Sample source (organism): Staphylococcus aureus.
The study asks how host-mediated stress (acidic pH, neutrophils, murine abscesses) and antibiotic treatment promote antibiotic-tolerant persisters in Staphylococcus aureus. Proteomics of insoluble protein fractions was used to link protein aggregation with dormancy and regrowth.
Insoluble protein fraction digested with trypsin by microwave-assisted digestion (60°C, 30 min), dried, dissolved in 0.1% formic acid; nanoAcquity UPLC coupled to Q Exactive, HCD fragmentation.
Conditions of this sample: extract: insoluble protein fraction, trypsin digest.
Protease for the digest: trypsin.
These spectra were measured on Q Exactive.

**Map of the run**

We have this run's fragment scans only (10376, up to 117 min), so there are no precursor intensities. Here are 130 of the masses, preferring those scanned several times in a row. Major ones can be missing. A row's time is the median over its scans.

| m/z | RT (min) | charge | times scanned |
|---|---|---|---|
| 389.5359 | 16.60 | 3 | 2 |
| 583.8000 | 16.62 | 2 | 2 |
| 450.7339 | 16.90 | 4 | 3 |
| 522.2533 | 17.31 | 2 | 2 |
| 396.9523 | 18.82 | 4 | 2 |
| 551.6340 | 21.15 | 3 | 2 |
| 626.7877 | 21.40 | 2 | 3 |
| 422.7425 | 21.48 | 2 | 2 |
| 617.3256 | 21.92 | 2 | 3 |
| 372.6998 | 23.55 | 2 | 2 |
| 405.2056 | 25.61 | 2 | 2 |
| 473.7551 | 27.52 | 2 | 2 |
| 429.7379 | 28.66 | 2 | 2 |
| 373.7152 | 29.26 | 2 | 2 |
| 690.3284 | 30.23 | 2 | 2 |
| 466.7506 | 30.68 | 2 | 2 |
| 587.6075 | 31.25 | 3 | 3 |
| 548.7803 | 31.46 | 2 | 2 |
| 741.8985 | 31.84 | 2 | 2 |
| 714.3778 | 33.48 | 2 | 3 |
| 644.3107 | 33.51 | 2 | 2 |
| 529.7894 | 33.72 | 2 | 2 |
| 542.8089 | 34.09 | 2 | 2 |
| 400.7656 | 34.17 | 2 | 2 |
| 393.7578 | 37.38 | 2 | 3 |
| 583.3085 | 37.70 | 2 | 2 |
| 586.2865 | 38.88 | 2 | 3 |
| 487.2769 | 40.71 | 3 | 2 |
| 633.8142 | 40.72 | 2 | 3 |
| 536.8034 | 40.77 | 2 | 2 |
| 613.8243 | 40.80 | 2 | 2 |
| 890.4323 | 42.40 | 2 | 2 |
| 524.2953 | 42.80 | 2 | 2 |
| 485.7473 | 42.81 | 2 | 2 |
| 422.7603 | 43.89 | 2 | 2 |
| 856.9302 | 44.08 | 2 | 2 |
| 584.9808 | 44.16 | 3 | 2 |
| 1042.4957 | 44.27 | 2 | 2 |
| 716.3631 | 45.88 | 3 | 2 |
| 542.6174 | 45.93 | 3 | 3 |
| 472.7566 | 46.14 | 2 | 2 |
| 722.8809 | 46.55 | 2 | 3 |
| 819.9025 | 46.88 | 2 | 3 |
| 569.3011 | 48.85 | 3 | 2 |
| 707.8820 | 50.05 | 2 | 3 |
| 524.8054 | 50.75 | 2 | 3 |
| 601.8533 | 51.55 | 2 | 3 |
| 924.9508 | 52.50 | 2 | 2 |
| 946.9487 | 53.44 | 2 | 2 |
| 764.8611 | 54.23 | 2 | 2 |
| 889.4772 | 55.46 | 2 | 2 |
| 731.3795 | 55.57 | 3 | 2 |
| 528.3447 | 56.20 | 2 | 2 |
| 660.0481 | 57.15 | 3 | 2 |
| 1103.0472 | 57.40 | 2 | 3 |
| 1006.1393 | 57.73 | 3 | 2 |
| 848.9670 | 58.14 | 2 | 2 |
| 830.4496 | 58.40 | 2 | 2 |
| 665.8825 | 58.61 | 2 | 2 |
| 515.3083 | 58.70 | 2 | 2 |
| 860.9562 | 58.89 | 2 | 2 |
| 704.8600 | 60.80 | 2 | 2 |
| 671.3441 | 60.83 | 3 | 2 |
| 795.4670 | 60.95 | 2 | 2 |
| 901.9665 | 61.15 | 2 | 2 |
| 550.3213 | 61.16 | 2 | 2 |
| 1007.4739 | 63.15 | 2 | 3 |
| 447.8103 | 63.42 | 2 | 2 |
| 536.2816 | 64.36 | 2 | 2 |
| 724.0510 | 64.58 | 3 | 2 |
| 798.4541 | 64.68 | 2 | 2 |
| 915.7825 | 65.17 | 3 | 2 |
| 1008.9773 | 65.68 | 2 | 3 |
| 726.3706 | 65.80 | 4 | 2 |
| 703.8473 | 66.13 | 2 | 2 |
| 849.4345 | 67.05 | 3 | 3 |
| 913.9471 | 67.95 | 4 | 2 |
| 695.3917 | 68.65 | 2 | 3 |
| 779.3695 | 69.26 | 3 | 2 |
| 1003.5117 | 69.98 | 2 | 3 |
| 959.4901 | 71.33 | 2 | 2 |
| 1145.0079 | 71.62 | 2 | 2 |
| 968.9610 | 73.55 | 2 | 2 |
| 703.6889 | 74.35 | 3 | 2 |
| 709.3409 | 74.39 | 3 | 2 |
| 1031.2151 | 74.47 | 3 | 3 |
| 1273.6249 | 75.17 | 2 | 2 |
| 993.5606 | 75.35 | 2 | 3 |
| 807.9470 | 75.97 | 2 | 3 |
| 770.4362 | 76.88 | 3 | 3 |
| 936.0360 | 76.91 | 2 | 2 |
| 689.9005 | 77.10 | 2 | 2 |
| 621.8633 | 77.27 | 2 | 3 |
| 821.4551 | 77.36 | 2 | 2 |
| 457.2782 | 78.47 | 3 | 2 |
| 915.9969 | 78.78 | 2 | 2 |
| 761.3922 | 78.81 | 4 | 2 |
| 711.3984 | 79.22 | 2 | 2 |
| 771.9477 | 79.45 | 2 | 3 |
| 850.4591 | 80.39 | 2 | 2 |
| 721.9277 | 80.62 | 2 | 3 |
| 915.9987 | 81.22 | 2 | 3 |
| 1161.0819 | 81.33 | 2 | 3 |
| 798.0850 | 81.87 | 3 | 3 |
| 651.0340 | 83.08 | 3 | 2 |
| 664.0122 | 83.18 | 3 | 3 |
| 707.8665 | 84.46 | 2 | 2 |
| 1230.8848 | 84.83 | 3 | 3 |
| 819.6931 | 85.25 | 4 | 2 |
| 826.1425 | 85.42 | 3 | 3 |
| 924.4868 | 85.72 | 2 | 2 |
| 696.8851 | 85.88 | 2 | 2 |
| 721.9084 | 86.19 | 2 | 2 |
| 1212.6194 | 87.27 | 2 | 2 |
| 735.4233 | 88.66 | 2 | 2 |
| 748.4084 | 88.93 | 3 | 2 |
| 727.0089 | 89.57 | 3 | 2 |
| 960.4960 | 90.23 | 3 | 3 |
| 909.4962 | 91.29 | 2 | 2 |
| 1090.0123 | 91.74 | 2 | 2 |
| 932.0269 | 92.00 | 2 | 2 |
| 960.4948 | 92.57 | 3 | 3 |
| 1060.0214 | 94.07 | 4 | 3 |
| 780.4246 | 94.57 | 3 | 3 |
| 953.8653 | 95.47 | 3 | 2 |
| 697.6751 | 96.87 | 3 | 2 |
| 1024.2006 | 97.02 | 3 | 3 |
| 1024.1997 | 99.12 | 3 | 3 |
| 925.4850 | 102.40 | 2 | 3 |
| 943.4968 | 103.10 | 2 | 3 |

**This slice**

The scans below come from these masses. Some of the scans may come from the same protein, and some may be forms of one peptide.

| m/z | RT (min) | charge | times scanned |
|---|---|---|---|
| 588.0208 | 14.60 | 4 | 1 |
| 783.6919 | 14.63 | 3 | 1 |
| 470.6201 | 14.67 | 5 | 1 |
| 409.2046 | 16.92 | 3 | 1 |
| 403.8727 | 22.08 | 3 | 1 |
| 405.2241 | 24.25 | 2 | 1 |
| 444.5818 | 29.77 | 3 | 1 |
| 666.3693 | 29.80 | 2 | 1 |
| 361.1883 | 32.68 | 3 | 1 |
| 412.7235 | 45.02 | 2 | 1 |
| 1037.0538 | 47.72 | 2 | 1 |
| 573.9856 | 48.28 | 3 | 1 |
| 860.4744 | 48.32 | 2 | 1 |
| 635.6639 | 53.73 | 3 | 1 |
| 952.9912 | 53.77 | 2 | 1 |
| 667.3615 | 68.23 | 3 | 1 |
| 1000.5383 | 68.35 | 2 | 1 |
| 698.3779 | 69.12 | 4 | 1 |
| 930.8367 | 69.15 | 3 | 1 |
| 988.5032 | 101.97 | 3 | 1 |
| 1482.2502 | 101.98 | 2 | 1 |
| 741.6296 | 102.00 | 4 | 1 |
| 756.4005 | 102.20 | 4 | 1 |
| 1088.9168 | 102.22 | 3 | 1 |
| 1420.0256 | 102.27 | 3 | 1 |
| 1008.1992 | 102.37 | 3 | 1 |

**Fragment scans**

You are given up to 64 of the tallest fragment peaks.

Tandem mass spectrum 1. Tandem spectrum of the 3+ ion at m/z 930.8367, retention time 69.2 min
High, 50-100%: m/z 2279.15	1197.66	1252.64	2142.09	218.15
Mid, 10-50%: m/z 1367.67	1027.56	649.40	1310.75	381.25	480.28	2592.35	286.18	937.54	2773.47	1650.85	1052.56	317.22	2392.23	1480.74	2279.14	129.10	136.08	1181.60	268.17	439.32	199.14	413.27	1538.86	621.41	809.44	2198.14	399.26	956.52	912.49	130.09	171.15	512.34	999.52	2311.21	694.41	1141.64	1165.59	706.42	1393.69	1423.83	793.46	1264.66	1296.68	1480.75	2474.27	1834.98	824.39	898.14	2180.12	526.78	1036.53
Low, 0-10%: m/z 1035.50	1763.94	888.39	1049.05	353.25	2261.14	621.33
Ion assignments: 218.15 = y2 +AK, 317.22 = y3 +V, 480.28 = y4 +Y, 694.41 = y6 +TI, 809.44 = y7 +D, 937.54 = y8 +K, 1052.56 = y9 +D, 526.78 = y9++, 1181.60 = y10 +E, 1252.64 = y11 +A, 1367.67 = y12 +D, 1480.75 = y13 +L, 1650.85 = y15 +GL, 1763.94 = y16 +L, 1834.98 = y17 +A, 999.52 = y18++ +Y, 2142.09 = y20 +GS, 2279.15 = y21 +H, 2392.23 = y22 +L, 2592.35 = y24 +SL, 1296.68 = y24++, 199.14 = b2 +VV, 286.18 = b3 +S, 399.26 = b4 +L, 512.34 = b5 +L, 649.40 = b6 +H, 706.42 = b7 +G, 793.46 = b8 +S, 956.52 = b9 +Y, 1027.56 = b10 +A, 1197.66 = b12 +LG, 1310.75 = b13 +L, 1423.83 = b14 +L, 1538.86 = b15 +D, 1049.05 = b20++, 2198.14 = b21 +T, 2311.21 = b22 +I, 2474.27 = b23 +Y, 129.10 = y1-H2O, 130.09 = y1-NH3, 2261.14 = y21-H2O, 268.17 = b3-H2O, 381.25 = b4-H2O, 2180.12 = b21-H2O, 171.15 = a2, 621.41 = a6, 413.27 = int VSLL, 136.08 = imm. Y
Proposed sequence: VVSLLHGSYALGLLDAEDKDTIYVAK (99%)
From: Glutamine--fructose-6-phosphate aminotransferase [isomerizing] (glmS, P64227)
Likely co-fragmented peptide: GNPTVEVEVLTESGAFGR (2+, m/z 931.47): 824.39 = y8, 1036.53 = y10, 1165.59 = y11, 1393.69 = y13

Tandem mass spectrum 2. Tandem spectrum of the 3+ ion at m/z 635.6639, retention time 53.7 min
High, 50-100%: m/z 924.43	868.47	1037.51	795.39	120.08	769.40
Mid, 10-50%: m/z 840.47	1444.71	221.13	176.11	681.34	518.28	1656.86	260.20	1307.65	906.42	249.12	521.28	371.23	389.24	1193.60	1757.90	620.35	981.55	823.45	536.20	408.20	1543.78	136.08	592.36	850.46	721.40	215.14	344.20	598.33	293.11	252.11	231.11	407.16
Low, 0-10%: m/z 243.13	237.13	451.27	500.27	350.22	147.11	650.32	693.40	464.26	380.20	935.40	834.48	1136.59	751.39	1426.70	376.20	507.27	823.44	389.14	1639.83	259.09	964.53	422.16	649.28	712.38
Ion assignments: 147.11 = y1 +K, 260.20 = y2 +L, 389.24 = y3 +E, 518.28 = y4 +E, 681.34 = y5 +Y, 795.39 = y6 +N, 924.43 = y7 +E, 1037.51 = y8 +I, 1136.59 = y9 +V, 1193.60 = y10 +G, 1307.65 = y11 +N, 1444.71 = y12 +H, 1543.78 = y13 +V, 1656.86 = y14 +L, 1757.90 = y15 +T, 249.12 = b2 +FT, 598.33 = b5 +LVH, 712.38 = b6 +N, 769.40 = b7 +G, 868.47 = b8 +V, 981.55 = b9 +I, 371.23 = y3-H2O, 500.27 = y4-H2O, 906.42 = y7-H2O, 1426.70 = y12-H2O, 1639.83 = y14-NH3, 231.11 = b2-H2O, 344.20 = b3-H2O, 751.39 = b7-H2O, 376.20 = b7-H2O++, 850.46 = b8-H2O, 964.53 = b9-NH3, 221.13 = a2, 840.47 = a8, 215.14 = int TL, 237.13 = int VH, 243.13 = int IE, 252.11 = int HN, 259.09 = int EE, 293.11 = int YE, 350.22 = int LVH, 389.14 = int ENY-H2O, 407.16 = int ENY, 408.20 = int VHNG, 422.16 = int YEE, 451.27 = int TLVH, 464.26 = int LVHN, 536.20 = int ENYE, 120.08 = imm. F, 136.08 = imm. Y
Proposed sequence: FTLVHNGVIENYEELK (99%)
From: Glutamine--fructose-6-phosphate aminotransferase [isomerizing] (glmS, P64227)

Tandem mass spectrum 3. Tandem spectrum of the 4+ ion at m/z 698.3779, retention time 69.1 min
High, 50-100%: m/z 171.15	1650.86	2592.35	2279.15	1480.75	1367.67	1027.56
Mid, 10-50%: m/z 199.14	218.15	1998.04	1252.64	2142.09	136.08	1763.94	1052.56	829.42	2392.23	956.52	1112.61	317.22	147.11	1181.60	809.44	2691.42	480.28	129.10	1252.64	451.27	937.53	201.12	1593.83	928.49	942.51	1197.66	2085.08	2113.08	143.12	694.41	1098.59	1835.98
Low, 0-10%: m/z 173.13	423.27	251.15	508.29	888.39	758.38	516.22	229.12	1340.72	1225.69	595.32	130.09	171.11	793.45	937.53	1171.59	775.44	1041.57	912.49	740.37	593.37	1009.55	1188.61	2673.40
The same neutral mass as scan 1, in a different charge state and at about the same time. Recurring here: scan 1's y12, y13, y15, y16, y20, y21, y22 and y24.
Ion assignments: 147.11 = y1 +K, 218.15 = y2 +A, 317.22 = y3 +V, 480.28 = y4 +Y, 593.37 = y5 +I, 694.41 = y6 +T, 809.44 = y7 +D, 937.53 = y8 +K, 1052.56 = y9 +D, 1181.60 = y10 +E, 1252.64 = y11 +A, 1367.67 = y12 +D, 1480.75 = y13 +L, 1593.83 = y14 +L, 1650.86 = y15 +G, 1763.94 = y16 +L, 1998.04 = y18 +YA, 2085.08 = y19 +S, 2142.09 = y20 +G, 2279.15 = y21 +H, 2392.23 = y22 +L, 2592.35 = y24 +SL, 2691.42 = y25 +V, 199.14 = b2 +VV, 793.45 = b8, 956.52 = b9 +Y, 1027.56 = b10 +A, 1197.66 = b12 +LG, 129.10 = y1-H2O, 130.09 = y1-NH3, 201.12 = y2-NH3, 2673.40 = y25-H2O, 775.44 = b8-H2O, 1009.55 = b10-H2O, 171.15 = a2, 143.12 = int LG-CO, 171.11 = int LG, 229.12 = int LD, 251.15 = int LH, 451.27 = int SLLH, 136.08 = imm. Y
Proposed sequence: VVSLLHGSYALGLLDAEDKDTIYVAK (99%)
From: Glutamine--fructose-6-phosphate aminotransferase [isomerizing] (glmS, P64227)

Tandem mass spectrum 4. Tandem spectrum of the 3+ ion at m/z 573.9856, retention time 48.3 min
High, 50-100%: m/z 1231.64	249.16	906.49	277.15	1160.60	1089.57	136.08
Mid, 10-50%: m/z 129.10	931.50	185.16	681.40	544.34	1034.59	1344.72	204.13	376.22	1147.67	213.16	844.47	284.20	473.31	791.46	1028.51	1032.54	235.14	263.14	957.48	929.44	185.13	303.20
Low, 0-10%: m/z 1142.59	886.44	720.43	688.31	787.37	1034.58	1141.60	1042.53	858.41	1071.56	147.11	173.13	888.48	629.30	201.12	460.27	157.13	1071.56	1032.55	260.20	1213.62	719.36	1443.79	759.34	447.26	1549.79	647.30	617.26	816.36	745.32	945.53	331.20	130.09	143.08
Ion assignments: 147.11 = y1 +K, 204.13 = y2 +G, 303.20 = y3 +V, 473.31 = y5 +GL, 544.34 = y6 +A, 681.40 = y7 +H, 844.47 = y8 +Y, 931.50 = y9 +S, 1032.55 = y10 +T, 1089.57 = y11 +G, 1160.60 = y12 +A, 1231.64 = y13 +A, 1344.72 = y14 +I, 1443.79 = y15 +V, 277.15 = b2 +IY, 376.22 = b3 +V, 129.10 = y1-H2O, 130.09 = y1-NH3, 1071.56 = y11-H2O, 1142.59 = y12-H2O, 1213.62 = y13-H2O, 249.16 = a2, 143.08 = int AA, 157.13 = int IA-CO, 185.13 = int IA, 185.16 = int VI-CO, 213.16 = int VI, 235.14 = int YV-CO, 263.14 = int YV, 284.20 = int VIA, 447.26 = int YVIA, 136.08 = imm. Y
Proposed sequence: IYVIAAGTSYHAGLVGK (99%)
From: Glutamine--fructose-6-phosphate aminotransferase [isomerizing] (glmS, P64227)

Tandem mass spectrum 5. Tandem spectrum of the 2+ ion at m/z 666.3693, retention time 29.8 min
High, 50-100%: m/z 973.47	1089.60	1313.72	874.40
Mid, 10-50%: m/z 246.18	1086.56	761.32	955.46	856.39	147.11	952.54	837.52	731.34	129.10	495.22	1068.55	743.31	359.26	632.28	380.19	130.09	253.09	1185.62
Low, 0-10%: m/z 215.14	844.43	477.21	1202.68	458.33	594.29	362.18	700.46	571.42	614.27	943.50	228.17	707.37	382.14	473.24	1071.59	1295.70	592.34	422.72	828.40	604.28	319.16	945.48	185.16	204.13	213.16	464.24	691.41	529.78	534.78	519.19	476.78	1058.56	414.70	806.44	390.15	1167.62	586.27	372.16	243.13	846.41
Ion assignments: 147.11 = y1 +K, 246.18 = y2 +V, 359.26 = y3 +I, 458.33 = y4 +V, 571.42 = y5 +I, 700.46 = y6 +E, 837.52 = y7 +H, 952.54 = y8 +D, 476.78 = y8++, 1089.60 = y9 +H, 1202.68 = y10 +I, 243.13 = b2 +EI, 380.19 = b3 +H, 495.22 = b4 +D, 632.28 = b5 +H, 761.32 = b6 +E, 874.40 = b7 +I, 973.47 = b8 +V, 1086.56 = b9 +I, 1185.62 = b10 +V, 129.10 = y1-H2O, 130.09 = y1-NH3, 228.17 = y2-H2O, 1071.59 = y9-H2O, 362.18 = b3-H2O, 477.21 = b4-H2O, 614.27 = b5-H2O, 743.31 = b6-H2O, 372.16 = b6-H2O++, 856.39 = b7-H2O, 955.46 = b8-H2O, 1068.55 = b9-H2O, 534.78 = b9-H2O++, 1167.62 = b10-H2O, 215.14 = a2, 604.28 = a5, 846.41 = a7, 945.48 = a8, 1058.56 = a9, 185.16 = int IV-CO, 213.16 = int IV, 253.09 = int HD, 382.14 = int DHE, 390.15 = int HDH, 519.19 = int HDHE
Proposed sequence: EIHDHEIVIVK (99%)
From: Glutamine--fructose-6-phosphate aminotransferase [isomerizing] (glmS, P64227)

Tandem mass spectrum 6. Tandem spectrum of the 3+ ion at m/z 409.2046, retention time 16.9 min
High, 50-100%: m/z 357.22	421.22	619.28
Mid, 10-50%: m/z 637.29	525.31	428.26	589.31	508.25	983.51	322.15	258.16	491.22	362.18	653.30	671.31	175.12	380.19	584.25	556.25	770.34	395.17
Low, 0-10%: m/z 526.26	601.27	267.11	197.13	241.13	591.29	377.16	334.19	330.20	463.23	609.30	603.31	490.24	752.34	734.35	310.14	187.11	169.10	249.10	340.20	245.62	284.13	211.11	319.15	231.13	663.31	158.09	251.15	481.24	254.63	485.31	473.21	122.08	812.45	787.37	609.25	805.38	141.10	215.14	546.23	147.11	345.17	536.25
Ion assignments: 175.12 = y1 +R, 322.15 = y2 +M[+15.9949], 421.22 = y3 +V, 211.11 = y3++, 589.31 = y5 +PA, 380.19 = b3 +EIH, 637.29 = b5 +EQ, 319.15 = b5++, 734.35 = b6 +P, 805.38 = b7 +A, 158.09 = y1-NH3, 258.16 = y2-CH4SO, 357.22 = y3-CH4SO, 428.26 = y4-CH4SO, 525.31 = y5-CH4SO, 362.18 = b3-H2O, 491.22 = b4-H2O, 619.28 = b5-H2O, 310.14 = b5-H2O++, 787.37 = b7-H2O, 215.14 = a2, 609.30 = a5, 141.10 = int PA-CO, 169.10 = int PA, 249.10 = int HE-H2O, 251.15 = int IH, 267.11 = int HE, 377.16 = int HEQ-H2O, 395.17 = int HEQ, 508.25 = int IHEQ
Proposed sequence: EIHEQPAVM[+15.9949]R (95%)
From: Glutamine--fructose-6-phosphate aminotransferase [isomerizing] (glmS, P64227)

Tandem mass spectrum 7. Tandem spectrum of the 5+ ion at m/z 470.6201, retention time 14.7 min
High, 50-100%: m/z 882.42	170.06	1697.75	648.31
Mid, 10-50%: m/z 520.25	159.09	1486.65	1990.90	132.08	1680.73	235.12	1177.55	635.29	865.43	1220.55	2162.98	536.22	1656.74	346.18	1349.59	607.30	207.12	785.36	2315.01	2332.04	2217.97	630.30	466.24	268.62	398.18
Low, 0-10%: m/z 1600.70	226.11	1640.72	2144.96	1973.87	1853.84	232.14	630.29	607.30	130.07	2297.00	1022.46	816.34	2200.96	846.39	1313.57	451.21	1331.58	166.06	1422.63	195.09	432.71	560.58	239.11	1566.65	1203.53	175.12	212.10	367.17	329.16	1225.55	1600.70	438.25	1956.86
Ion assignments: 175.12 = y1 +R, 232.14 = y2 +G, 346.18 = y3 +N, 520.25 = y5 +SS, 648.31 = y6 +Q, 785.36 = y7 +H, 882.42 = y8 +P, 1220.55 = y11 +NSH, 1349.59 = y12 +E, 1486.65 = y13 +H, 1600.70 = y14 +N, 1697.75 = y15 +P, 1853.84 = y17 +GV, 1990.90 = y18 +H, 2162.98 = y20 +AT, 329.16 = y3-NH3, 630.30 = y6-H2O, 432.71 = y8-H2O++, 1203.53 = y11-NH3, 1331.58 = y12-H2O, 1680.73 = y15-NH3, 1973.87 = y18-NH3, 2144.96 = y20-H2O, 846.39 = b8-NH3, 1225.55 = b11-H2O, 1313.57 = b12-NH3, 195.09 = int HG, 207.12 = int HP-CO, 212.10 = int PN, 235.12 = int HP, 239.11 = int TH, 367.17 = int ATHG, 159.09 = imm. W
Proposed sequence: WATHGVPNHENSHPHQSSNGR (99%)
From: Glutamine--fructose-6-phosphate aminotransferase [isomerizing] (glmS, P64227)

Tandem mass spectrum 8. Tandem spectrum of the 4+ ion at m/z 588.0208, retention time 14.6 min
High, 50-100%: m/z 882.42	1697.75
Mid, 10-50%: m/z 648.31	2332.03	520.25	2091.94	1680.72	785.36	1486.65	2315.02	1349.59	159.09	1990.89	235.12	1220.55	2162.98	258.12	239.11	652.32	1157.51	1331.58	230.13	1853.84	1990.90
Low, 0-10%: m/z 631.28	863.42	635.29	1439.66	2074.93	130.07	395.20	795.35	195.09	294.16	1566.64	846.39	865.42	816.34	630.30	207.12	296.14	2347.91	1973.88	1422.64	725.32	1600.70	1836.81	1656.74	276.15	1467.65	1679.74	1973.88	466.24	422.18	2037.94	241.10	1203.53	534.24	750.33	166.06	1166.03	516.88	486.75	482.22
The same neutral mass as scan 7, in a different charge state and at about the same time. Shared peaks include scan 7's y11, y12, y13, y14, y15, y17, y18 and y20.
Ion assignments: 520.25 = y5, 648.31 = y6 +Q, 785.36 = y7 +H, 882.42 = y8 +P, 1220.55 = y11 +NSH, 1349.59 = y12 +E, 1486.65 = y13 +H, 1600.70 = y14 +N, 534.24 = y14+++, 1697.75 = y15 +P, 1853.84 = y17 +GV, 1990.90 = y18 +H, 2091.94 = y19 +T, 2162.98 = y20 +A, 258.12 = b2 +WA, 652.32 = b6, 863.42 = b8 +PN, 1467.65 = b13, 630.30 = y6-H2O, 631.28 = y6-NH3, 1203.53 = y11-NH3, 1331.58 = y12-H2O, 1679.74 = y15-H2O, 1680.72 = y15-NH3, 1836.81 = y17-NH3, 1973.88 = y18-NH3, 2074.93 = y19-NH3, 846.39 = b8-NH3, 725.32 = b13-H2O++, 230.13 = a2, 1439.66 = a13, 195.09 = int HG, 207.12 = int HP-CO, 235.12 = int HP, 239.11 = int TH, 294.16 = int HGV, 296.14 = int THG, 395.20 = int THGV, 159.09 = imm. W
Proposed sequence: WATHGVPNHENSHPHQSSNGR (99%)
From: Glutamine--fructose-6-phosphate aminotransferase [isomerizing] (glmS, P64227)

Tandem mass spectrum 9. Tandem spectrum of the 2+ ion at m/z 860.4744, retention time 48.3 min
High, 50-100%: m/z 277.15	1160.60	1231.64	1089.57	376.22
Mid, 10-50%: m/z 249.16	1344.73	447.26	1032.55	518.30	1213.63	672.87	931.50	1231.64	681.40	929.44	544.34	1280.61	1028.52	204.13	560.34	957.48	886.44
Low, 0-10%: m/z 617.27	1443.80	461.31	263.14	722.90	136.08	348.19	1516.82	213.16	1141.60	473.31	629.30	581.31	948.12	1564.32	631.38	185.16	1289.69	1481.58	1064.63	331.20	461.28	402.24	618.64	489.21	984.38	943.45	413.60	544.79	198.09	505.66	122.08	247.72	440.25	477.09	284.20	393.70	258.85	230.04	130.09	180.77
The same neutral mass as scan 4, in a different charge state and at about the same time. Shared peaks include that scan's y7, y9, y10, y11, y12, y13, y14 and y15.
Ion assignments: 204.13 = y2 +GK, 473.31 = y5 +GLV, 544.34 = y6 +A, 681.40 = y7 +H, 931.50 = y9 +SY, 1032.55 = y10 +T, 1089.57 = y11 +G, 1160.60 = y12 +A, 1231.64 = y13 +A, 1344.73 = y14 +I, 672.87 = y14++, 1443.80 = y15 +V, 277.15 = b2 +IY, 376.22 = b3 +V, 560.34 = b5 +IA, 631.38 = b6 +A, 1516.82 = b15, 130.09 = y1-NH3, 1213.63 = y13-H2O, 249.16 = a2, 185.16 = int VI-CO, 213.16 = int VI, 263.14 = int YV, 284.20 = int VIA, 447.26 = int YVIA, 489.21 = int TSYH, 136.08 = imm. Y
Proposed sequence: IYVIAAGTSYHAGLVGK (99%)
From: Glutamine--fructose-6-phosphate aminotransferase [isomerizing] (glmS, P64227)

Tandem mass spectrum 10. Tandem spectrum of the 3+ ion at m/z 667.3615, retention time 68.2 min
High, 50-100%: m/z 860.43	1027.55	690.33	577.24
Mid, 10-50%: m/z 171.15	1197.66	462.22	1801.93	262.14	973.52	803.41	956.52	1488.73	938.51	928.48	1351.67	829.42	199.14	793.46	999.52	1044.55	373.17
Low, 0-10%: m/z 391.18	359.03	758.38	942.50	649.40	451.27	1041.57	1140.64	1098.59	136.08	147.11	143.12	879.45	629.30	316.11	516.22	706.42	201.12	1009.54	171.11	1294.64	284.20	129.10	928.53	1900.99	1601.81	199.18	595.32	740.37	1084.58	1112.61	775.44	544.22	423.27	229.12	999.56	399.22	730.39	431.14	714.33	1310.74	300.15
Relative to scan 3, the neutral mass is about 790.42 Da lighter. The peaks in common include scan 3's b2, b8, b9, b10, b12 and y1. Shifted by that mass: that scan's y9 to 262.14 (y2 here), y10 to 391.18 (y3 here), y11 to 462.22 (y4 here), y12 to 577.24 (y5 here), y13 to 690.33 (y6 here).
Ion assignments: 147.11 = y1 +K, 262.14 = y2 +D, 391.18 = y3 +E, 462.22 = y4 +A, 577.24 = y5 +D, 690.33 = y6 +L, 803.41 = y7 +L, 860.43 = y8 +G, 973.52 = y9 +L, 1044.55 = y10 +A, 1294.64 = y12 +SY, 1351.67 = y13 +G, 1488.73 = y14 +H, 1601.81 = y15 +L, 1801.93 = y17 +SL, 1900.99 = y18 +V, 199.14 = b2 +VV, 649.40 = b6, 706.42 = b7 +G, 793.46 = b8 +S, 956.52 = b9 +Y, 1027.55 = b10 +A, 1140.64 = b11 +L, 1197.66 = b12 +G, 1310.74 = b13 +L, 129.10 = y1-H2O, 373.17 = y3-H2O, 775.44 = b8-H2O, 938.51 = b9-H2O, 1009.54 = b10-H2O, 171.15 = a2, 928.53 = a9, 999.56 = a10, 143.12 = int LG-CO, 171.11 = int LG, 201.12 = int SL, 229.12 = int LD, 284.20 = int LGL, 300.15 = int LDA, 316.11 = int DAE, 399.22 = int GLLD, 431.14 = int DAED, 451.27 = int SLLH, 136.08 = imm. Y
Proposed sequence: VVSLLHGSYALGLLDAEDK (99%)
From: Glutamine--fructose-6-phosphate aminotransferase [isomerizing] (glmS, P64227)

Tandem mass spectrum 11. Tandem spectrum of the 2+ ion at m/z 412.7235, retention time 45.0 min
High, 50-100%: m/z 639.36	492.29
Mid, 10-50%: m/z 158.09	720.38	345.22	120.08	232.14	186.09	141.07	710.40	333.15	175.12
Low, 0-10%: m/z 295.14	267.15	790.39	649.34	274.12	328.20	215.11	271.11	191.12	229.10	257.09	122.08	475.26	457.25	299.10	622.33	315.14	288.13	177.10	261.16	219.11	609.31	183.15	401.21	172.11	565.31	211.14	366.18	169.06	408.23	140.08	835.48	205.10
Ion assignments: 175.12 = y1 +R, 232.14 = y2 +G, 345.22 = y3 +I, 492.29 = y4 +F, 639.36 = y5 +F, 710.40 = y6 +A, 186.09 = b2 +NA, 333.15 = b3 +F, 215.11 = y2-NH3, 328.20 = y3-NH3, 475.26 = y4-NH3, 622.33 = y5-NH3, 169.06 = b2-NH3, 315.14 = b3-H2O, 158.09 = a2, 191.12 = int AF-CO, 219.11 = int AF, 261.16 = int FI, 267.15 = int FF-CO, 295.14 = int FF, 366.18 = int AFF, 408.23 = int FFI, 120.08 = imm. F
Proposed sequence: NAFFIGR (99%)
From: Glutamine--fructose-6-phosphate aminotransferase [isomerizing] (glmS, P64227)

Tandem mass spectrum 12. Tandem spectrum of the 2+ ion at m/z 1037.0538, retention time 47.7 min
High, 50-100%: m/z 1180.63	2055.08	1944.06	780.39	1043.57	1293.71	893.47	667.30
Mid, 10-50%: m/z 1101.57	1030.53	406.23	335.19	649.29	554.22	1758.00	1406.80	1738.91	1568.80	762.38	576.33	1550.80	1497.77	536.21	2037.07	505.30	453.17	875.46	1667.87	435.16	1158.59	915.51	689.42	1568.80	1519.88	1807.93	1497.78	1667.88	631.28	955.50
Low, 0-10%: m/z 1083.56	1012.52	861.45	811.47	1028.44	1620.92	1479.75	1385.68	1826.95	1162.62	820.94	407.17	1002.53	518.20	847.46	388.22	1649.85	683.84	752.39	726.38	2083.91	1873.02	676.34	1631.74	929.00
Ion assignments: 335.19 = y3 +STK, 406.23 = y4 +A, 505.30 = y5 +V, 576.33 = y6 +A, 689.42 = y7 +I, 915.51 = y9 +PE, 1043.57 = y11 +AG, 1180.63 = y12 +H, 1293.71 = y13 +L, 1406.80 = y14 +L, 1519.88 = y15 +L, 1620.92 = y16 +T, 1758.00 = y17 +H, 1873.02 = y18 +D, 1944.06 = y19 +A, 453.17 = b4, 554.22 = b5 +T, 667.30 = b6 +L, 780.39 = b7 +L, 893.47 = b8 +L, 1030.53 = b9 +H, 1101.57 = b10 +A, 1158.59 = b11 +G, 1497.77 = b14 +PEI, 1568.80 = b15 +A, 1667.88 = b16 +V, 1738.91 = b17 +A, 388.22 = y4-H2O, 1162.62 = y12-H2O, 435.16 = b4-H2O, 536.21 = b5-H2O, 649.29 = b6-H2O, 762.38 = b7-H2O, 875.46 = b8-H2O, 1012.52 = b9-H2O, 1083.56 = b10-H2O, 683.84 = b13-H2O++, 1479.75 = b14-H2O, 1550.80 = b15-H2O, 1649.85 = b16-H2O, 1807.93 = b18-H2O, 752.39 = a7, 1002.53 = a9
Proposed sequence: EADHTLLLHAGPEIAVASTK (99%)
From: Glutamine--fructose-6-phosphate aminotransferase [isomerizing] (glmS, P64227)

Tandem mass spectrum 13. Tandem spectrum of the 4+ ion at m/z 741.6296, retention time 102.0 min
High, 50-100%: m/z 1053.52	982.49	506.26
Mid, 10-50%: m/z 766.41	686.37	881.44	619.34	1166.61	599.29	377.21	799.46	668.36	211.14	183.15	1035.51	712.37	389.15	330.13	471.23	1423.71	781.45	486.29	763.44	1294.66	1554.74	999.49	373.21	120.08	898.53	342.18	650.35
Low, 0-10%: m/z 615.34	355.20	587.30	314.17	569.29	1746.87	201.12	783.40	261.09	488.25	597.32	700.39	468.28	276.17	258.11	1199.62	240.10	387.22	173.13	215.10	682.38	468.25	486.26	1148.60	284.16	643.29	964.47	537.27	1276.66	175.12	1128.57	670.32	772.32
Ion assignments: 175.12 = y1 +R, 276.17 = y2 +T, 377.21 = y3 +T, 506.26 = y4 +E, 619.34 = y5 +L, 766.41 = y6 +F, 881.44 = y7 +D, 982.49 = y8 +T, 1053.52 = y9 +A, 1166.61 = y10 +I, 1294.66 = y11 +Q, 1423.71 = y12 +E, 1554.74 = y13 +M, 201.12 = b2 +VT, 373.21 = b4 +TA, 486.29 = b5 +I, 615.34 = b6 +E, 686.37 = b7 +A, 799.46 = b8 +I, 898.53 = b9 +V, 1128.57 = b11 +DD, 1199.62 = b12 +A, 488.25 = y4-H2O, 964.47 = y8-H2O, 1035.51 = y9-H2O, 1148.60 = y10-H2O, 1276.66 = y11-H2O, 1746.87 = y15-H2O, 284.16 = b3-H2O, 355.20 = b4-H2O, 468.28 = b5-H2O, 597.32 = b6-H2O, 668.36 = b7-H2O, 781.45 = b8-H2O, 173.13 = a2, 183.15 = int PI-CO, 211.14 = int PI, 215.10 = int VD, 240.10 = int EQ-H2O, 258.11 = int EQ, 261.09 = int ME, 314.17 = int AIE, 330.13 = int VDD, 342.18 = int PIM, 387.22 = int TTAI, 389.15 = int MEQ, 471.23 = int PIME, 599.29 = int PIMEQ, 712.37 = int PIMEQI, 120.08 = imm. F
Proposed sequence: VTTAIEAIVDDAPIMEQIATDFLETTR (99%)
From: Glutamine--fructose-6-phosphate aminotransferase [isomerizing] (glmS, P64227)

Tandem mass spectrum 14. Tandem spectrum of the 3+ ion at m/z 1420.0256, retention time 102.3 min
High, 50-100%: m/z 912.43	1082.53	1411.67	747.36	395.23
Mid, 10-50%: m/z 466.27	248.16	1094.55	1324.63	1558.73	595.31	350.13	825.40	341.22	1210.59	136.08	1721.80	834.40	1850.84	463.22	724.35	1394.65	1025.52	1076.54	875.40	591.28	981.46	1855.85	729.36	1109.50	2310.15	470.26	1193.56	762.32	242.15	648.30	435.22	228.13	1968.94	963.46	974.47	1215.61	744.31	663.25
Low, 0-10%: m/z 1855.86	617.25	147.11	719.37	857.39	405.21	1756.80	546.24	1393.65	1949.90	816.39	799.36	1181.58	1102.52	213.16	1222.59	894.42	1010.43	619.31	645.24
Ion assignments: 147.11 = y1 +K, 248.16 = y2 +T, 395.23 = y3 +F, 466.27 = y4 +A, 595.31 = y5 +E, 724.35 = y6 +E, 825.40 = y7 +T, 912.43 = y8 +S, 1025.52 = y9 +L, 1082.53 = y10 +G, 1210.59 = y11 +Q, 1324.63 = y12 +N, 1558.73 = y14 +FS, 1721.80 = y15 +Y, 1850.84 = y16 +E, 1949.90 = y17 +V, 350.13 = b3 +GEY, 463.22 = b4 +L, 591.28 = b5 +Q, 648.30 = b6 +G, 747.36 = b7 +V, 834.40 = b8 +S, 981.46 = b9 +F, 1094.55 = b10 +I, 1181.58 = b11 +S, 1411.67 = b13 +ET, 1756.80 = b16 +DTE, 1855.86 = b17 +V, 1968.94 = b18 +I, 894.42 = y8-H2O, 1193.56 = y11-NH3, 729.36 = b7-H2O, 816.39 = b8-H2O, 963.46 = b9-H2O, 1076.54 = b10-H2O, 1393.65 = b13-H2O, 1394.65 = b13-NH3, 435.22 = a4, 719.37 = a7, 213.16 = int VI, 228.13 = int VQ, 242.15 = int LQ, 341.22 = int IVQ, 405.21 = int YLQ, 470.26 = int QLVE, 136.08 = imm. Y
Proposed sequence: GEYLQGVSFISETDTEVIVQLVEYFSNQGLSTEEAFTK (99%)
From: Glutamine--fructose-6-phosphate aminotransferase [isomerizing] (glmS, P64227)

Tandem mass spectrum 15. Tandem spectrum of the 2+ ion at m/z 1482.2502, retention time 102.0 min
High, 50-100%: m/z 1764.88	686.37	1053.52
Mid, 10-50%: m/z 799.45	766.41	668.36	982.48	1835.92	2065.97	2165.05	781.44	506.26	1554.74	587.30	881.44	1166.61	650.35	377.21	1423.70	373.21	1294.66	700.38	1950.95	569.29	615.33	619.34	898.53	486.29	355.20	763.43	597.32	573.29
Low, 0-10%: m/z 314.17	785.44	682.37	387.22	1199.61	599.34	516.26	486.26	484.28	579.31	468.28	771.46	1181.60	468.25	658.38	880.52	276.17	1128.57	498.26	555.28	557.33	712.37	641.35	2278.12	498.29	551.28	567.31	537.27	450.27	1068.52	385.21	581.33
Same neutral mass as scan 13, in a different charge state and at about the same time. Recurring here: that scan's y6, y7, y8, y9, y10, y11, y12 and y13.
Ion assignments: 276.17 = y2 +TR, 377.21 = y3 +T, 506.26 = y4 +E, 619.34 = y5 +L, 766.41 = y6 +F, 881.44 = y7 +D, 982.48 = y8 +T, 1053.52 = y9 +A, 1166.61 = y10 +I, 1294.66 = y11 +Q, 1423.70 = y12 +E, 1554.74 = y13 +M, 1764.88 = y15 +PI, 1835.92 = y16 +A, 1950.95 = y17 +D, 2065.97 = y18 +D, 2165.05 = y19 +V, 2278.12 = y20 +I, 373.21 = b4, 486.29 = b5 +I, 615.33 = b6 +E, 686.37 = b7 +A, 799.45 = b8 +I, 898.53 = b9 +V, 1128.57 = b11 +DD, 1199.61 = b12 +A, 355.20 = b4-H2O, 468.28 = b5-H2O, 597.32 = b6-H2O, 668.36 = b7-H2O, 781.44 = b8-H2O, 880.52 = b9-H2O, 1181.60 = b12-H2O, 658.38 = a7, 771.46 = a8, 314.17 = int AIE, 385.21 = int AIEA, 387.22 = int TTAI
Proposed sequence: VTTAIEAIVDDAPIMEQIATDFLETTR (99%)
From: Glutamine--fructose-6-phosphate aminotransferase [isomerizing] (glmS, P64227)

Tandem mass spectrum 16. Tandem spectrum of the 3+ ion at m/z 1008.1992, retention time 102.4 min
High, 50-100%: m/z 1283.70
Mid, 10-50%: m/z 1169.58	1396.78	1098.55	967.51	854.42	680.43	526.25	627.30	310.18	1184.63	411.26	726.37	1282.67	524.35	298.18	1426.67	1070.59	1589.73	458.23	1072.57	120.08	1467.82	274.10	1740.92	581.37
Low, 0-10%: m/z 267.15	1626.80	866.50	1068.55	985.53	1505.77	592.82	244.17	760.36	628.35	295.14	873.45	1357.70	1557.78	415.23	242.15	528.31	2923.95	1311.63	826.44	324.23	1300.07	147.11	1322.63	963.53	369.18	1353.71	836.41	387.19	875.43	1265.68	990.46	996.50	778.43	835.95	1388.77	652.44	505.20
Ion assignments: 147.11 = y1 +K, 310.18 = y2 +Y, 526.25 = y4 +SE, 627.30 = y5 +T, 726.37 = y6 +V, 854.42 = y7 +Q, 967.51 = y8 +L, 1098.55 = y9 +M, 1169.58 = y10 +A, 1282.67 = y11 +L, 1353.71 = y12 +A, 1626.80 = y15 +ASD, 298.18 = b3 +SPL, 411.26 = b4 +L, 524.35 = b5 +L, 581.37 = b6 +G, 680.43 = b7 +V, 866.50 = b9 +GE, 1070.59 = b11 +GF, 1184.63 = b12 +N, 1283.70 = b13 +V, 1396.78 = b14 +I, 1467.82 = b15 +A, 1740.92 = b18 +SDA, 836.41 = y7-H2O, 1265.68 = b13-H2O, 652.44 = a7, 242.15 = int LQ, 274.10 = int ASD, 324.23 = int PLL, 387.19 = int IASD, 120.08 = imm. F
Proposed sequence: SPLLLGVGEGFNVIASDALAMLQVTSEYK (99%)
From: Glutamine--fructose-6-phosphate aminotransferase [isomerizing] (glmS, P64227)

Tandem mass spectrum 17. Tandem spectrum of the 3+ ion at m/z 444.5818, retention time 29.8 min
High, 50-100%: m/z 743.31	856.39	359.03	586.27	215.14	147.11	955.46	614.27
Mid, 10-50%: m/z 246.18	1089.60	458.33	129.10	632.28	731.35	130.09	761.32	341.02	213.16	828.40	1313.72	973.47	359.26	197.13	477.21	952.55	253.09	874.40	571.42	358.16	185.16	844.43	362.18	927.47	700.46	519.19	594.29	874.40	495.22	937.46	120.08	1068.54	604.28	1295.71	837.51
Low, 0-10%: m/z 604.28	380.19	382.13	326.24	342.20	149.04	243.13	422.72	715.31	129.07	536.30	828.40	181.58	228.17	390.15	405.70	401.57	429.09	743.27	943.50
Same neutral mass as scan 5, at another charge and at about the same time. Shared peaks include that scan's y2, y3, y4, y5, y6, y7, y8 and y9.
Ion assignments: 147.11 = y1 +K, 246.18 = y2 +V, 359.26 = y3 +I, 458.33 = y4 +V, 571.42 = y5 +I, 700.46 = y6 +E, 837.51 = y7 +H, 952.55 = y8 +D, 1089.60 = y9 +H, 401.57 = y10+++ +I, 243.13 = b2 +EI, 380.19 = b3 +H, 495.22 = b4 +D, 632.28 = b5 +H, 761.32 = b6 +E, 874.40 = b7 +I, 973.47 = b8 +V, 129.10 = y1-H2O, 130.09 = y1-NH3, 228.17 = y2-H2O, 536.30 = y9-H2O++, 362.18 = b3-H2O, 477.21 = b4-H2O, 614.27 = b5-H2O, 743.31 = b6-H2O, 856.39 = b7-H2O, 955.46 = b8-H2O, 1068.54 = b9-H2O, 215.14 = a2, 604.28 = a5, 185.16 = int IV-CO, 213.16 = int IV, 253.09 = int HD, 326.24 = int IVI, 342.20 = int EIV, 382.13 = int DHE, 390.15 = int HDH, 519.19 = int HDHE
Proposed sequence: EIHDHEIVIVK (99%)
From: Glutamine--fructose-6-phosphate aminotransferase [isomerizing] (glmS, P64227)

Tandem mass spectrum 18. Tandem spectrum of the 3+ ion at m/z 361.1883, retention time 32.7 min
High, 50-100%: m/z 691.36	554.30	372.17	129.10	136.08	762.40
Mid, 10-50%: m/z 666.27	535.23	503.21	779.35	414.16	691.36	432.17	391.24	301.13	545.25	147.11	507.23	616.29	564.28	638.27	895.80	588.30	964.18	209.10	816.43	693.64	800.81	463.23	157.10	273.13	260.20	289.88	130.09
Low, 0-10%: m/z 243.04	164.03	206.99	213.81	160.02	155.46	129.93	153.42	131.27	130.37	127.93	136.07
Ion assignments: 147.11 = y1 +K, 260.20 = y2 +L, 391.24 = y3 +M, 554.30 = y4 +Y, 691.36 = y5 +H, 762.40 = y6 +A, 463.23 = y7++ +Y, 157.10 = b2 +GV, 130.09 = y1-NH3, 129.10 = a2, 372.17 = int YAH, 432.17 = int HYM, 503.21 = int AHYM, 535.23 = int YAHY, 545.25 = int HYML, 136.08 = imm. Y
Proposed sequence: GVYAHYMLK (99%)
From: Glutamine--fructose-6-phosphate aminotransferase [isomerizing] (glmS, P64227)

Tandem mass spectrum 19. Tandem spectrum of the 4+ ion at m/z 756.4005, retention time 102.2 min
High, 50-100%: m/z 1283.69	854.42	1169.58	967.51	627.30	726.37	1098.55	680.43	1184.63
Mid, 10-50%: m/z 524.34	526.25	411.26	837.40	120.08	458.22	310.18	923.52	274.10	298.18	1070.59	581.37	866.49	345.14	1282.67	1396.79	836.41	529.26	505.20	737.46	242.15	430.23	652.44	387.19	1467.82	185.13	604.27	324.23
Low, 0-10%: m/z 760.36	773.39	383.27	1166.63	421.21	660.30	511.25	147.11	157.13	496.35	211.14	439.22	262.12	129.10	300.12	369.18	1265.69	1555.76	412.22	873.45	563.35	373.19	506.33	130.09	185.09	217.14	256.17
The same neutral mass as scan 16, at another charge and at about the same time. Recurring here: scan 16's y4, y5, y6, y7, y8, y9, y10 and y11.
Ion assignments: 147.11 = y1 +K, 310.18 = y2 +Y, 439.22 = y3 +E, 526.25 = y4 +S, 627.30 = y5 +T, 726.37 = y6 +V, 854.42 = y7 +Q, 967.51 = y8 +L, 1098.55 = y9 +M, 1169.58 = y10 +A, 1282.67 = y11 +L, 1555.76 = y14 +SDA, 185.09 = b2 +SP, 298.18 = b3 +L, 411.26 = b4 +L, 524.34 = b5 +L, 581.37 = b6 +G, 680.43 = b7 +V, 737.46 = b8 +G, 866.49 = b9 +E, 923.52 = b10 +G, 1070.59 = b11 +F, 1184.63 = b12 +N, 1283.69 = b13 +V, 1396.79 = b14 +I, 1467.82 = b15 +A, 129.10 = y1-H2O, 130.09 = y1-NH3, 421.21 = y3-H2O, 836.41 = y7-H2O, 837.40 = y7-NH3, 506.33 = b5-H2O, 563.35 = b6-H2O, 1166.63 = b12-H2O, 1265.69 = b13-H2O, 383.27 = a4, 496.35 = a5, 652.44 = a7, 157.13 = int IA-CO, 185.13 = int IA, 211.14 = int PL, 242.15 = int LQ, 256.17 = int ALA, 262.12 = int FN, 274.10 = int ASD, 324.23 = int PLL, 345.14 = int ASDA, 373.19 = int MLQ, 387.19 = int IASD, 120.08 = imm. F
Proposed sequence: SPLLLGVGEGFNVIASDALAMLQVTSEYK (98%)
From: Glutamine--fructose-6-phosphate aminotransferase [isomerizing] (glmS, P64227)

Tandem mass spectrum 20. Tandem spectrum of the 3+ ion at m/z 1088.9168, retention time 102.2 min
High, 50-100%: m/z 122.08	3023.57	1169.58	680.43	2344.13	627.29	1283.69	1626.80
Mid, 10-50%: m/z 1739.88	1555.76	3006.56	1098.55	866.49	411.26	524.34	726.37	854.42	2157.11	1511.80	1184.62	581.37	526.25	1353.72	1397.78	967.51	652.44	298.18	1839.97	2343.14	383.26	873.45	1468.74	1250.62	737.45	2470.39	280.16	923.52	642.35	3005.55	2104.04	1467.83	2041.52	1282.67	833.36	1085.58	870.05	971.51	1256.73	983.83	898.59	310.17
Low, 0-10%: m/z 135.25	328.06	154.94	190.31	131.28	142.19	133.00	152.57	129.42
Relative to scan 16, this peptide measures about 242.15 Da heavier. Shared peaks include that scan's y6, y7, y8, y9, y10, y11, y12 and y15.
Ion assignments: 310.17 = y2 +YK, 526.25 = y4 +SE, 627.29 = y5 +T, 726.37 = y6 +V, 854.42 = y7 +Q, 967.51 = y8 +L, 1098.55 = y9 +M, 1169.58 = y10 +A, 1282.67 = y11 +L, 1353.72 = y12 +A, 1468.74 = y13 +D, 1555.76 = y14 +S, 1626.80 = y15 +A, 1739.88 = y16 +I, 2157.11 = y20, 2343.14 = y22 +GE, 1511.80 = y29++, 3005.55 = y29-NH3, 280.16 = int SPL-H2O, 298.18 = int SPL, 383.26 = int LLGV, 411.26 = int SPLL, 3006.56 = y29-NH3 isotope
Proposed sequence: NKSPLLLGVGEGFNVIASDALAMLQVTSEYK (90%)
From: Glutamine--fructose-6-phosphate aminotransferase [isomerizing] (glmS, P64227)

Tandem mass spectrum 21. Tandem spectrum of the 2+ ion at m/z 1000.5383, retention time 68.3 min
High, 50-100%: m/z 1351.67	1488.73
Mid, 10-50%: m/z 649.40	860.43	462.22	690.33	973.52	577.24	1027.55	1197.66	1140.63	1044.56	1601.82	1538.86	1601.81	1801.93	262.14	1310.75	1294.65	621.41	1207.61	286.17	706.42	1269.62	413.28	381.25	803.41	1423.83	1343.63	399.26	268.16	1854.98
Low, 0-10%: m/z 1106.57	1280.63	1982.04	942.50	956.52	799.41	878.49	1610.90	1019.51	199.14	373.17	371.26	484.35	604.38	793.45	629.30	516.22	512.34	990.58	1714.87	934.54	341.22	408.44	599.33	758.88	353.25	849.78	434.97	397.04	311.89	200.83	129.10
Same neutral mass as scan 10, at another charge and at about the same time. Recurring here: that scan's y8, y9, y10, y12, y13, y14, y15 and y17.
Ion assignments: 262.14 = y2 +DK, 462.22 = y4 +AE, 577.24 = y5 +D, 690.33 = y6 +L, 803.41 = y7 +L, 860.43 = y8 +G, 973.52 = y9 +L, 1044.56 = y10 +A, 1207.61 = y11 +Y, 1294.65 = y12 +S, 1351.67 = y13 +G, 1488.73 = y14 +H, 1601.82 = y15 +L, 1801.93 = y17 +SL, 199.14 = b2 +VV, 286.17 = b3 +S, 399.26 = b4 +L, 512.34 = b5 +L, 649.40 = b6 +H, 706.42 = b7 +G, 793.45 = b8 +S, 956.52 = b9 +Y, 1027.55 = b10 +A, 1140.63 = b11 +L, 1197.66 = b12 +G, 599.33 = b12++, 1310.75 = b13 +L, 1423.83 = b14 +L, 1538.86 = b15 +D, 129.10 = y1-H2O, 373.17 = y3-H2O, 268.16 = b3-H2O, 381.25 = b4-H2O, 371.26 = a4, 484.35 = a5, 621.41 = a6, 413.28 = int VSLL
Proposed sequence: VVSLLHGSYALGLLDAEDK (99%)
From: Glutamine--fructose-6-phosphate aminotransferase [isomerizing] (glmS, P64227)

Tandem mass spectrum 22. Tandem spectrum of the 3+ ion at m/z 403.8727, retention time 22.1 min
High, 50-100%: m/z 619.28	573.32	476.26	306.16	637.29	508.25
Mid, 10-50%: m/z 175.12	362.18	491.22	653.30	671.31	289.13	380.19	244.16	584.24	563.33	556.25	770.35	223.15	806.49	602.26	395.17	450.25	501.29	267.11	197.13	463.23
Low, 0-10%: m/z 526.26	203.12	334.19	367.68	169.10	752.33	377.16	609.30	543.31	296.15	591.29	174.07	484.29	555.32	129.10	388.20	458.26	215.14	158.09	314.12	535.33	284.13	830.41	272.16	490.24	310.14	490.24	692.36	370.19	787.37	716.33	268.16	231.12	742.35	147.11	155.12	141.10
Against scan 6, this peptide measures about 16.00 Da lighter. The peaks in common include scan 6's b3, b5 and y1. Shifted by that mass: that scan's y2 to 306.16, y5 to 573.32.
Ion assignments: 175.12 = y1 +R, 306.16 = y2 +M, 476.26 = y4 +AV, 573.32 = y5 +P, 830.41 = y7 +EQ, 380.19 = b3 +EIH, 637.29 = b5 +EQ, 367.68 = b6++ +P, 158.09 = y1-NH3, 289.13 = y2-NH3, 388.20 = y3-NH3, 362.18 = b3-H2O, 491.22 = b4-H2O, 619.28 = b5-H2O, 310.14 = b5-H2O++, 716.33 = b6-H2O, 787.37 = b7-H2O, 215.14 = a2, 609.30 = a5, 141.10 = int PA-CO, 169.10 = int PA, 203.12 = int VM-CO, 231.12 = int VM, 267.11 = int HE, 268.16 = int PAV, 377.16 = int HEQ-H2O, 395.17 = int HEQ, 508.25 = int IHEQ
Proposed sequence: EIHEQPAVMR (99%)
From: Glutamine--fructose-6-phosphate aminotransferase [isomerizing] (glmS, P64227)

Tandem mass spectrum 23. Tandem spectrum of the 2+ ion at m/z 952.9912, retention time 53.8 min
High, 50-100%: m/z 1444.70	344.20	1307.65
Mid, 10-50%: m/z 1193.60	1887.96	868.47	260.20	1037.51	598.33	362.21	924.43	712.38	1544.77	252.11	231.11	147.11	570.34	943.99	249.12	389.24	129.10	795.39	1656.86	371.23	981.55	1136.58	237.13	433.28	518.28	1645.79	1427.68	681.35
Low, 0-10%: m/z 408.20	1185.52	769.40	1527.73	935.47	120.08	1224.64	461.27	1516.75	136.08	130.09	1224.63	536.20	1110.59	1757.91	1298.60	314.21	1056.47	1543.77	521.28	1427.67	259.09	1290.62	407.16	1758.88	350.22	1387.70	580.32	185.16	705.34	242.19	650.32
The same neutral mass as scan 2, in a different charge state and at about the same time. Recurring here: that scan's y8, y9, y10, y11, y12, y13, y14 and y15.
Ion assignments: 147.11 = y1 +K, 260.20 = y2 +L, 389.24 = y3 +E, 518.28 = y4 +E, 681.35 = y5 +Y, 795.39 = y6 +N, 924.43 = y7 +E, 1037.51 = y8 +I, 1136.58 = y9 +V, 1193.60 = y10 +G, 1307.65 = y11 +N, 1444.70 = y12 +H, 1543.77 = y13 +V, 1656.86 = y14 +L, 1757.91 = y15 +T, 249.12 = b2 +FT, 362.21 = b3 +L, 461.27 = b4 +V, 598.33 = b5 +H, 712.38 = b6 +N, 769.40 = b7 +G, 868.47 = b8 +V, 981.55 = b9 +I, 1110.59 = b10 +E, 1224.64 = b11 +N, 1387.70 = b12 +Y, 1516.75 = b13 +E, 1645.79 = b14 +E, 1758.88 = b15 +L, 129.10 = y1-H2O, 130.09 = y1-NH3, 242.19 = y2-H2O, 371.23 = y3-H2O, 1290.62 = y11-NH3, 1427.68 = y12-NH3, 231.11 = b2-H2O, 344.20 = b3-H2O, 580.32 = b5-H2O, 433.28 = a4, 570.34 = a5, 943.99 = precursor-H2O++, 237.13 = int VH, 252.11 = int HN, 259.09 = int EE, 314.21 = int TLV, 350.22 = int LVH, 407.16 = int ENY, 408.20 = int VHNG, 536.20 = int ENYE, 120.08 = imm. F, 136.08 = imm. Y
Proposed sequence: FTLVHNGVIENYEELK (99%)
From: Glutamine--fructose-6-phosphate aminotransferase [isomerizing] (glmS, P64227)

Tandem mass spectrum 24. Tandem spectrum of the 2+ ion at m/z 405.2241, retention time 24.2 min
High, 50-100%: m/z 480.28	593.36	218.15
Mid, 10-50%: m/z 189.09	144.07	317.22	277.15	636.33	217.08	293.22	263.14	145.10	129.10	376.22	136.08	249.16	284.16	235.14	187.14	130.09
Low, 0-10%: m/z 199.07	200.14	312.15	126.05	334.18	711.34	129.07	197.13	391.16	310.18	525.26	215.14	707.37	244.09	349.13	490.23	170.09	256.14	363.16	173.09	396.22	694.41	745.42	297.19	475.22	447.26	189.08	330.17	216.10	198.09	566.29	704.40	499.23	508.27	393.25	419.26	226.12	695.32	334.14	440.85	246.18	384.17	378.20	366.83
Relative to scan 3, this peptide measures about 1981.05 Da lighter. The peaks in common include that scan's y2, y3, y4, y5 and y6.
Ion assignments: 218.15 = y2 +AK, 317.22 = y3 +V, 480.28 = y4 +Y, 593.36 = y5 +I, 297.19 = y5++, 694.41 = y6 +T, 217.08 = b2 +DT, 330.17 = b3 +I, 129.10 = y1-H2O, 130.09 = y1-NH3, 200.14 = y2-H2O, 199.07 = b2-H2O, 312.15 = b3-H2O, 475.22 = b4-H2O, 189.09 = a2, 396.22 = precursor-H2O++, 187.14 = int TI-CO, 197.13 = int TI-H2O, 215.14 = int TI, 235.14 = int YV-CO, 249.16 = int IY-CO, 263.14 = int YV, 277.15 = int IY, 334.18 = int YVA, 376.22 = int IYV, 378.20 = int TIY, 447.26 = int IYVA, 136.08 = imm. Y
Proposed sequence: DTIYVAK (99%)
From: Glutamine--fructose-6-phosphate aminotransferase [isomerizing] (glmS, P64227)

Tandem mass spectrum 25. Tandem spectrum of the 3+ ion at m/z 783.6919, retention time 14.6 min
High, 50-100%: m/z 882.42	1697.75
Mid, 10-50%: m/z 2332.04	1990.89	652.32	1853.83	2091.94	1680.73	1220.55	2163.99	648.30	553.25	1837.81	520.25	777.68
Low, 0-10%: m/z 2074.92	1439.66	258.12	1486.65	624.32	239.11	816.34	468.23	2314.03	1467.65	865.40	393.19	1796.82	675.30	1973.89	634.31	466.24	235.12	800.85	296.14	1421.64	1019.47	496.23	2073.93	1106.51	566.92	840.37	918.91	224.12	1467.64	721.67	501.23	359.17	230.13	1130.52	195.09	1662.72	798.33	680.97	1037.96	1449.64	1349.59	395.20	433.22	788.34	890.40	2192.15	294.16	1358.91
Same neutral mass as scan 8, in a different charge state and at about the same time. Recurring here: scan 8's y8, y11, y12, y13, y15, y17, y18 and y19.
Ion assignments: 433.22 = y4, 520.25 = y5 +S, 648.30 = y6 +Q, 393.19 = y7++ +H, 882.42 = y8 +P, 1019.47 = y9 +H, 1106.51 = y10 +S, 1220.55 = y11 +N, 1349.59 = y12 +E, 675.30 = y12++, 1486.65 = y13 +H, 800.85 = y14++ +N, 1697.75 = y15 +P, 1796.82 = y16 +V, 1853.83 = y17 +G, 1990.89 = y18 +H, 2091.94 = y19 +T, 721.67 = y20+++ +A, 258.12 = b2 +WA, 359.17 = b3 +T, 496.23 = b4 +H, 553.25 = b5 +G, 652.32 = b6 +V, 1467.65 = b13, 865.40 = y8-NH3, 501.23 = y9-H2O++, 1680.73 = y15-NH3, 840.37 = y15-H2O++, 890.40 = y16-NH3++, 918.91 = y17-NH3++, 2073.93 = y19-H2O, 2074.92 = y19-NH3, 1037.96 = y19-NH3++, 634.31 = b6-H2O, 1449.64 = b13-H2O, 230.13 = a2, 468.23 = a4, 624.32 = a6, 1439.66 = a13, 777.68 = precursor-H2O+++, 195.09 = int HG, 235.12 = int HP, 239.11 = int TH, 294.16 = int HGV, 296.14 = int THG, 395.20 = int THGV
Proposed sequence: WATHGVPNHENSHPHQSSNGR (99%)
From: Glutamine--fructose-6-phosphate aminotransferase [isomerizing] (glmS, P64227)

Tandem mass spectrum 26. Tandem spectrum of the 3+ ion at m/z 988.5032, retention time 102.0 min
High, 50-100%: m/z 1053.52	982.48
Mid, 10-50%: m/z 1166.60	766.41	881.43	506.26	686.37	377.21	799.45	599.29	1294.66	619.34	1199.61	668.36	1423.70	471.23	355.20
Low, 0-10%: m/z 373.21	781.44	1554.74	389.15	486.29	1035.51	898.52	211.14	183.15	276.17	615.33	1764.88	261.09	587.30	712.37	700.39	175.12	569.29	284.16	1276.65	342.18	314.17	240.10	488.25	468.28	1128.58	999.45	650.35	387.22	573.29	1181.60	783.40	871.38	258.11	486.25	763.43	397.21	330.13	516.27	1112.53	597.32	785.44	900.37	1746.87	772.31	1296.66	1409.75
The same neutral mass as scan 13, at another charge and at about the same time. Recurring here: scan 13's y6, y7, y8, y9, y10, y11, y12 and y13.
Ion assignments: 175.12 = y1 +R, 276.17 = y2 +T, 377.21 = y3 +T, 506.26 = y4 +E, 619.34 = y5 +L, 766.41 = y6 +F, 881.43 = y7 +D, 982.48 = y8 +T, 1053.52 = y9 +A, 1166.60 = y10 +I, 1294.66 = y11 +Q, 1423.70 = y12 +E, 1554.74 = y13 +M, 1764.88 = y15 +PI, 373.21 = b4, 486.29 = b5 +I, 615.33 = b6 +E, 686.37 = b7 +A, 799.45 = b8 +I, 898.52 = b9 +V, 1128.58 = b11 +DD, 1199.61 = b12 +A, 1296.66 = b13 +P, 1409.75 = b14 +I, 488.25 = y4-H2O, 1035.51 = y9-H2O, 1276.65 = y11-H2O, 1746.87 = y15-H2O, 284.16 = b3-H2O, 355.20 = b4-H2O, 468.28 = b5-H2O, 597.32 = b6-H2O, 668.36 = b7-H2O, 781.44 = b8-H2O, 1181.60 = b12-H2O, 183.15 = int PI-CO, 211.14 = int PI, 240.10 = int EQ-H2O, 258.11 = int EQ, 261.09 = int ME, 314.17 = int AIE, 330.13 = int VDD, 342.18 = int PIM, 387.22 = int TTAI, 389.15 = int MEQ, 397.21 = int DAPI, 471.23 = int PIME, 599.29 = int PIMEQ, 712.37 = int PIMEQI
Proposed sequence: VTTAIEAIVDDAPIMEQIATDFLETTR (99%)
From: Glutamine--fructose-6-phosphate aminotransferase [isomerizing] (glmS, P64227)

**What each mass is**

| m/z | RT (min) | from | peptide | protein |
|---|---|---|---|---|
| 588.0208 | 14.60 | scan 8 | WATHGVPNHENSHPHQSSNGR | glmS |
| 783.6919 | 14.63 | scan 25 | WATHGVPNHENSHPHQSSNGR | glmS |
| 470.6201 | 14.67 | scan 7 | WATHGVPNHENSHPHQSSNGR | glmS |
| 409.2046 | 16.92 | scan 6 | EIHEQPAVM[+15.9949]R | glmS |
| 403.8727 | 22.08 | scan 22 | EIHEQPAVMR | glmS |
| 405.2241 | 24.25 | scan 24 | DTIYVAK | glmS |
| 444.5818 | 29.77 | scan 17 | EIHDHEIVIVK | glmS |
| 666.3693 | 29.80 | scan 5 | EIHDHEIVIVK | glmS |
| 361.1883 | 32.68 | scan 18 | GVYAHYMLK | glmS |
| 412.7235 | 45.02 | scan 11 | NAFFIGR | glmS |
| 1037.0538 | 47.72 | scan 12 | EADHTLLLHAGPEIAVASTK | glmS |
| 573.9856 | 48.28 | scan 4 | IYVIAAGTSYHAGLVGK | glmS |
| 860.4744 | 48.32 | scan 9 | IYVIAAGTSYHAGLVGK | glmS |
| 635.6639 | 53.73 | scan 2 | FTLVHNGVIENYEELK | glmS |
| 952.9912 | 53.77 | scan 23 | FTLVHNGVIENYEELK | glmS |
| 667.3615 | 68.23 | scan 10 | VVSLLHGSYALGLLDAEDK | glmS |
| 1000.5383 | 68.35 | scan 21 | VVSLLHGSYALGLLDAEDK | glmS |
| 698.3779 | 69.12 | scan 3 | VVSLLHGSYALGLLDAEDKDTIYVAK | glmS |
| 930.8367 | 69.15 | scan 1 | VVSLLHGSYALGLLDAEDKDTIYVAK | glmS |
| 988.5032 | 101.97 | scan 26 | VTTAIEAIVDDAPIMEQIATDFLETTR | glmS |
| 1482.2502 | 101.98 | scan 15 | VTTAIEAIVDDAPIMEQIATDFLETTR | glmS |
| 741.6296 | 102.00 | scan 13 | VTTAIEAIVDDAPIMEQIATDFLETTR | glmS |
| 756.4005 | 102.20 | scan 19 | SPLLLGVGEGFNVIASDALAMLQVTSEYK | glmS |
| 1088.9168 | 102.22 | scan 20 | NKSPLLLGVGEGFNVIASDALAMLQVTSEYK | glmS |
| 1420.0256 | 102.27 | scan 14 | GEYLQGVSFISETDTEVIVQLVEYFSNQGLSTEEAFTK | glmS |
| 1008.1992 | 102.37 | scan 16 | SPLLLGVGEGFNVIASDALAMLQVTSEYK | glmS |

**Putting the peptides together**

- Scans 1, 2, 3, 4, 5, 6, 7, 8, 9, 10, 11, 12, 13, 14, 15, 16, 17, 18, 19, 20, 21, 22, 23, 24, 25 and 26: 15 peptides of Glutamine--fructose-6-phosphate aminotransferase [isomerizing] (glmS, P64227). These scans cover residues 74-216, 247-265, 294-310, 382-401 and 436-469 of its 601 residues.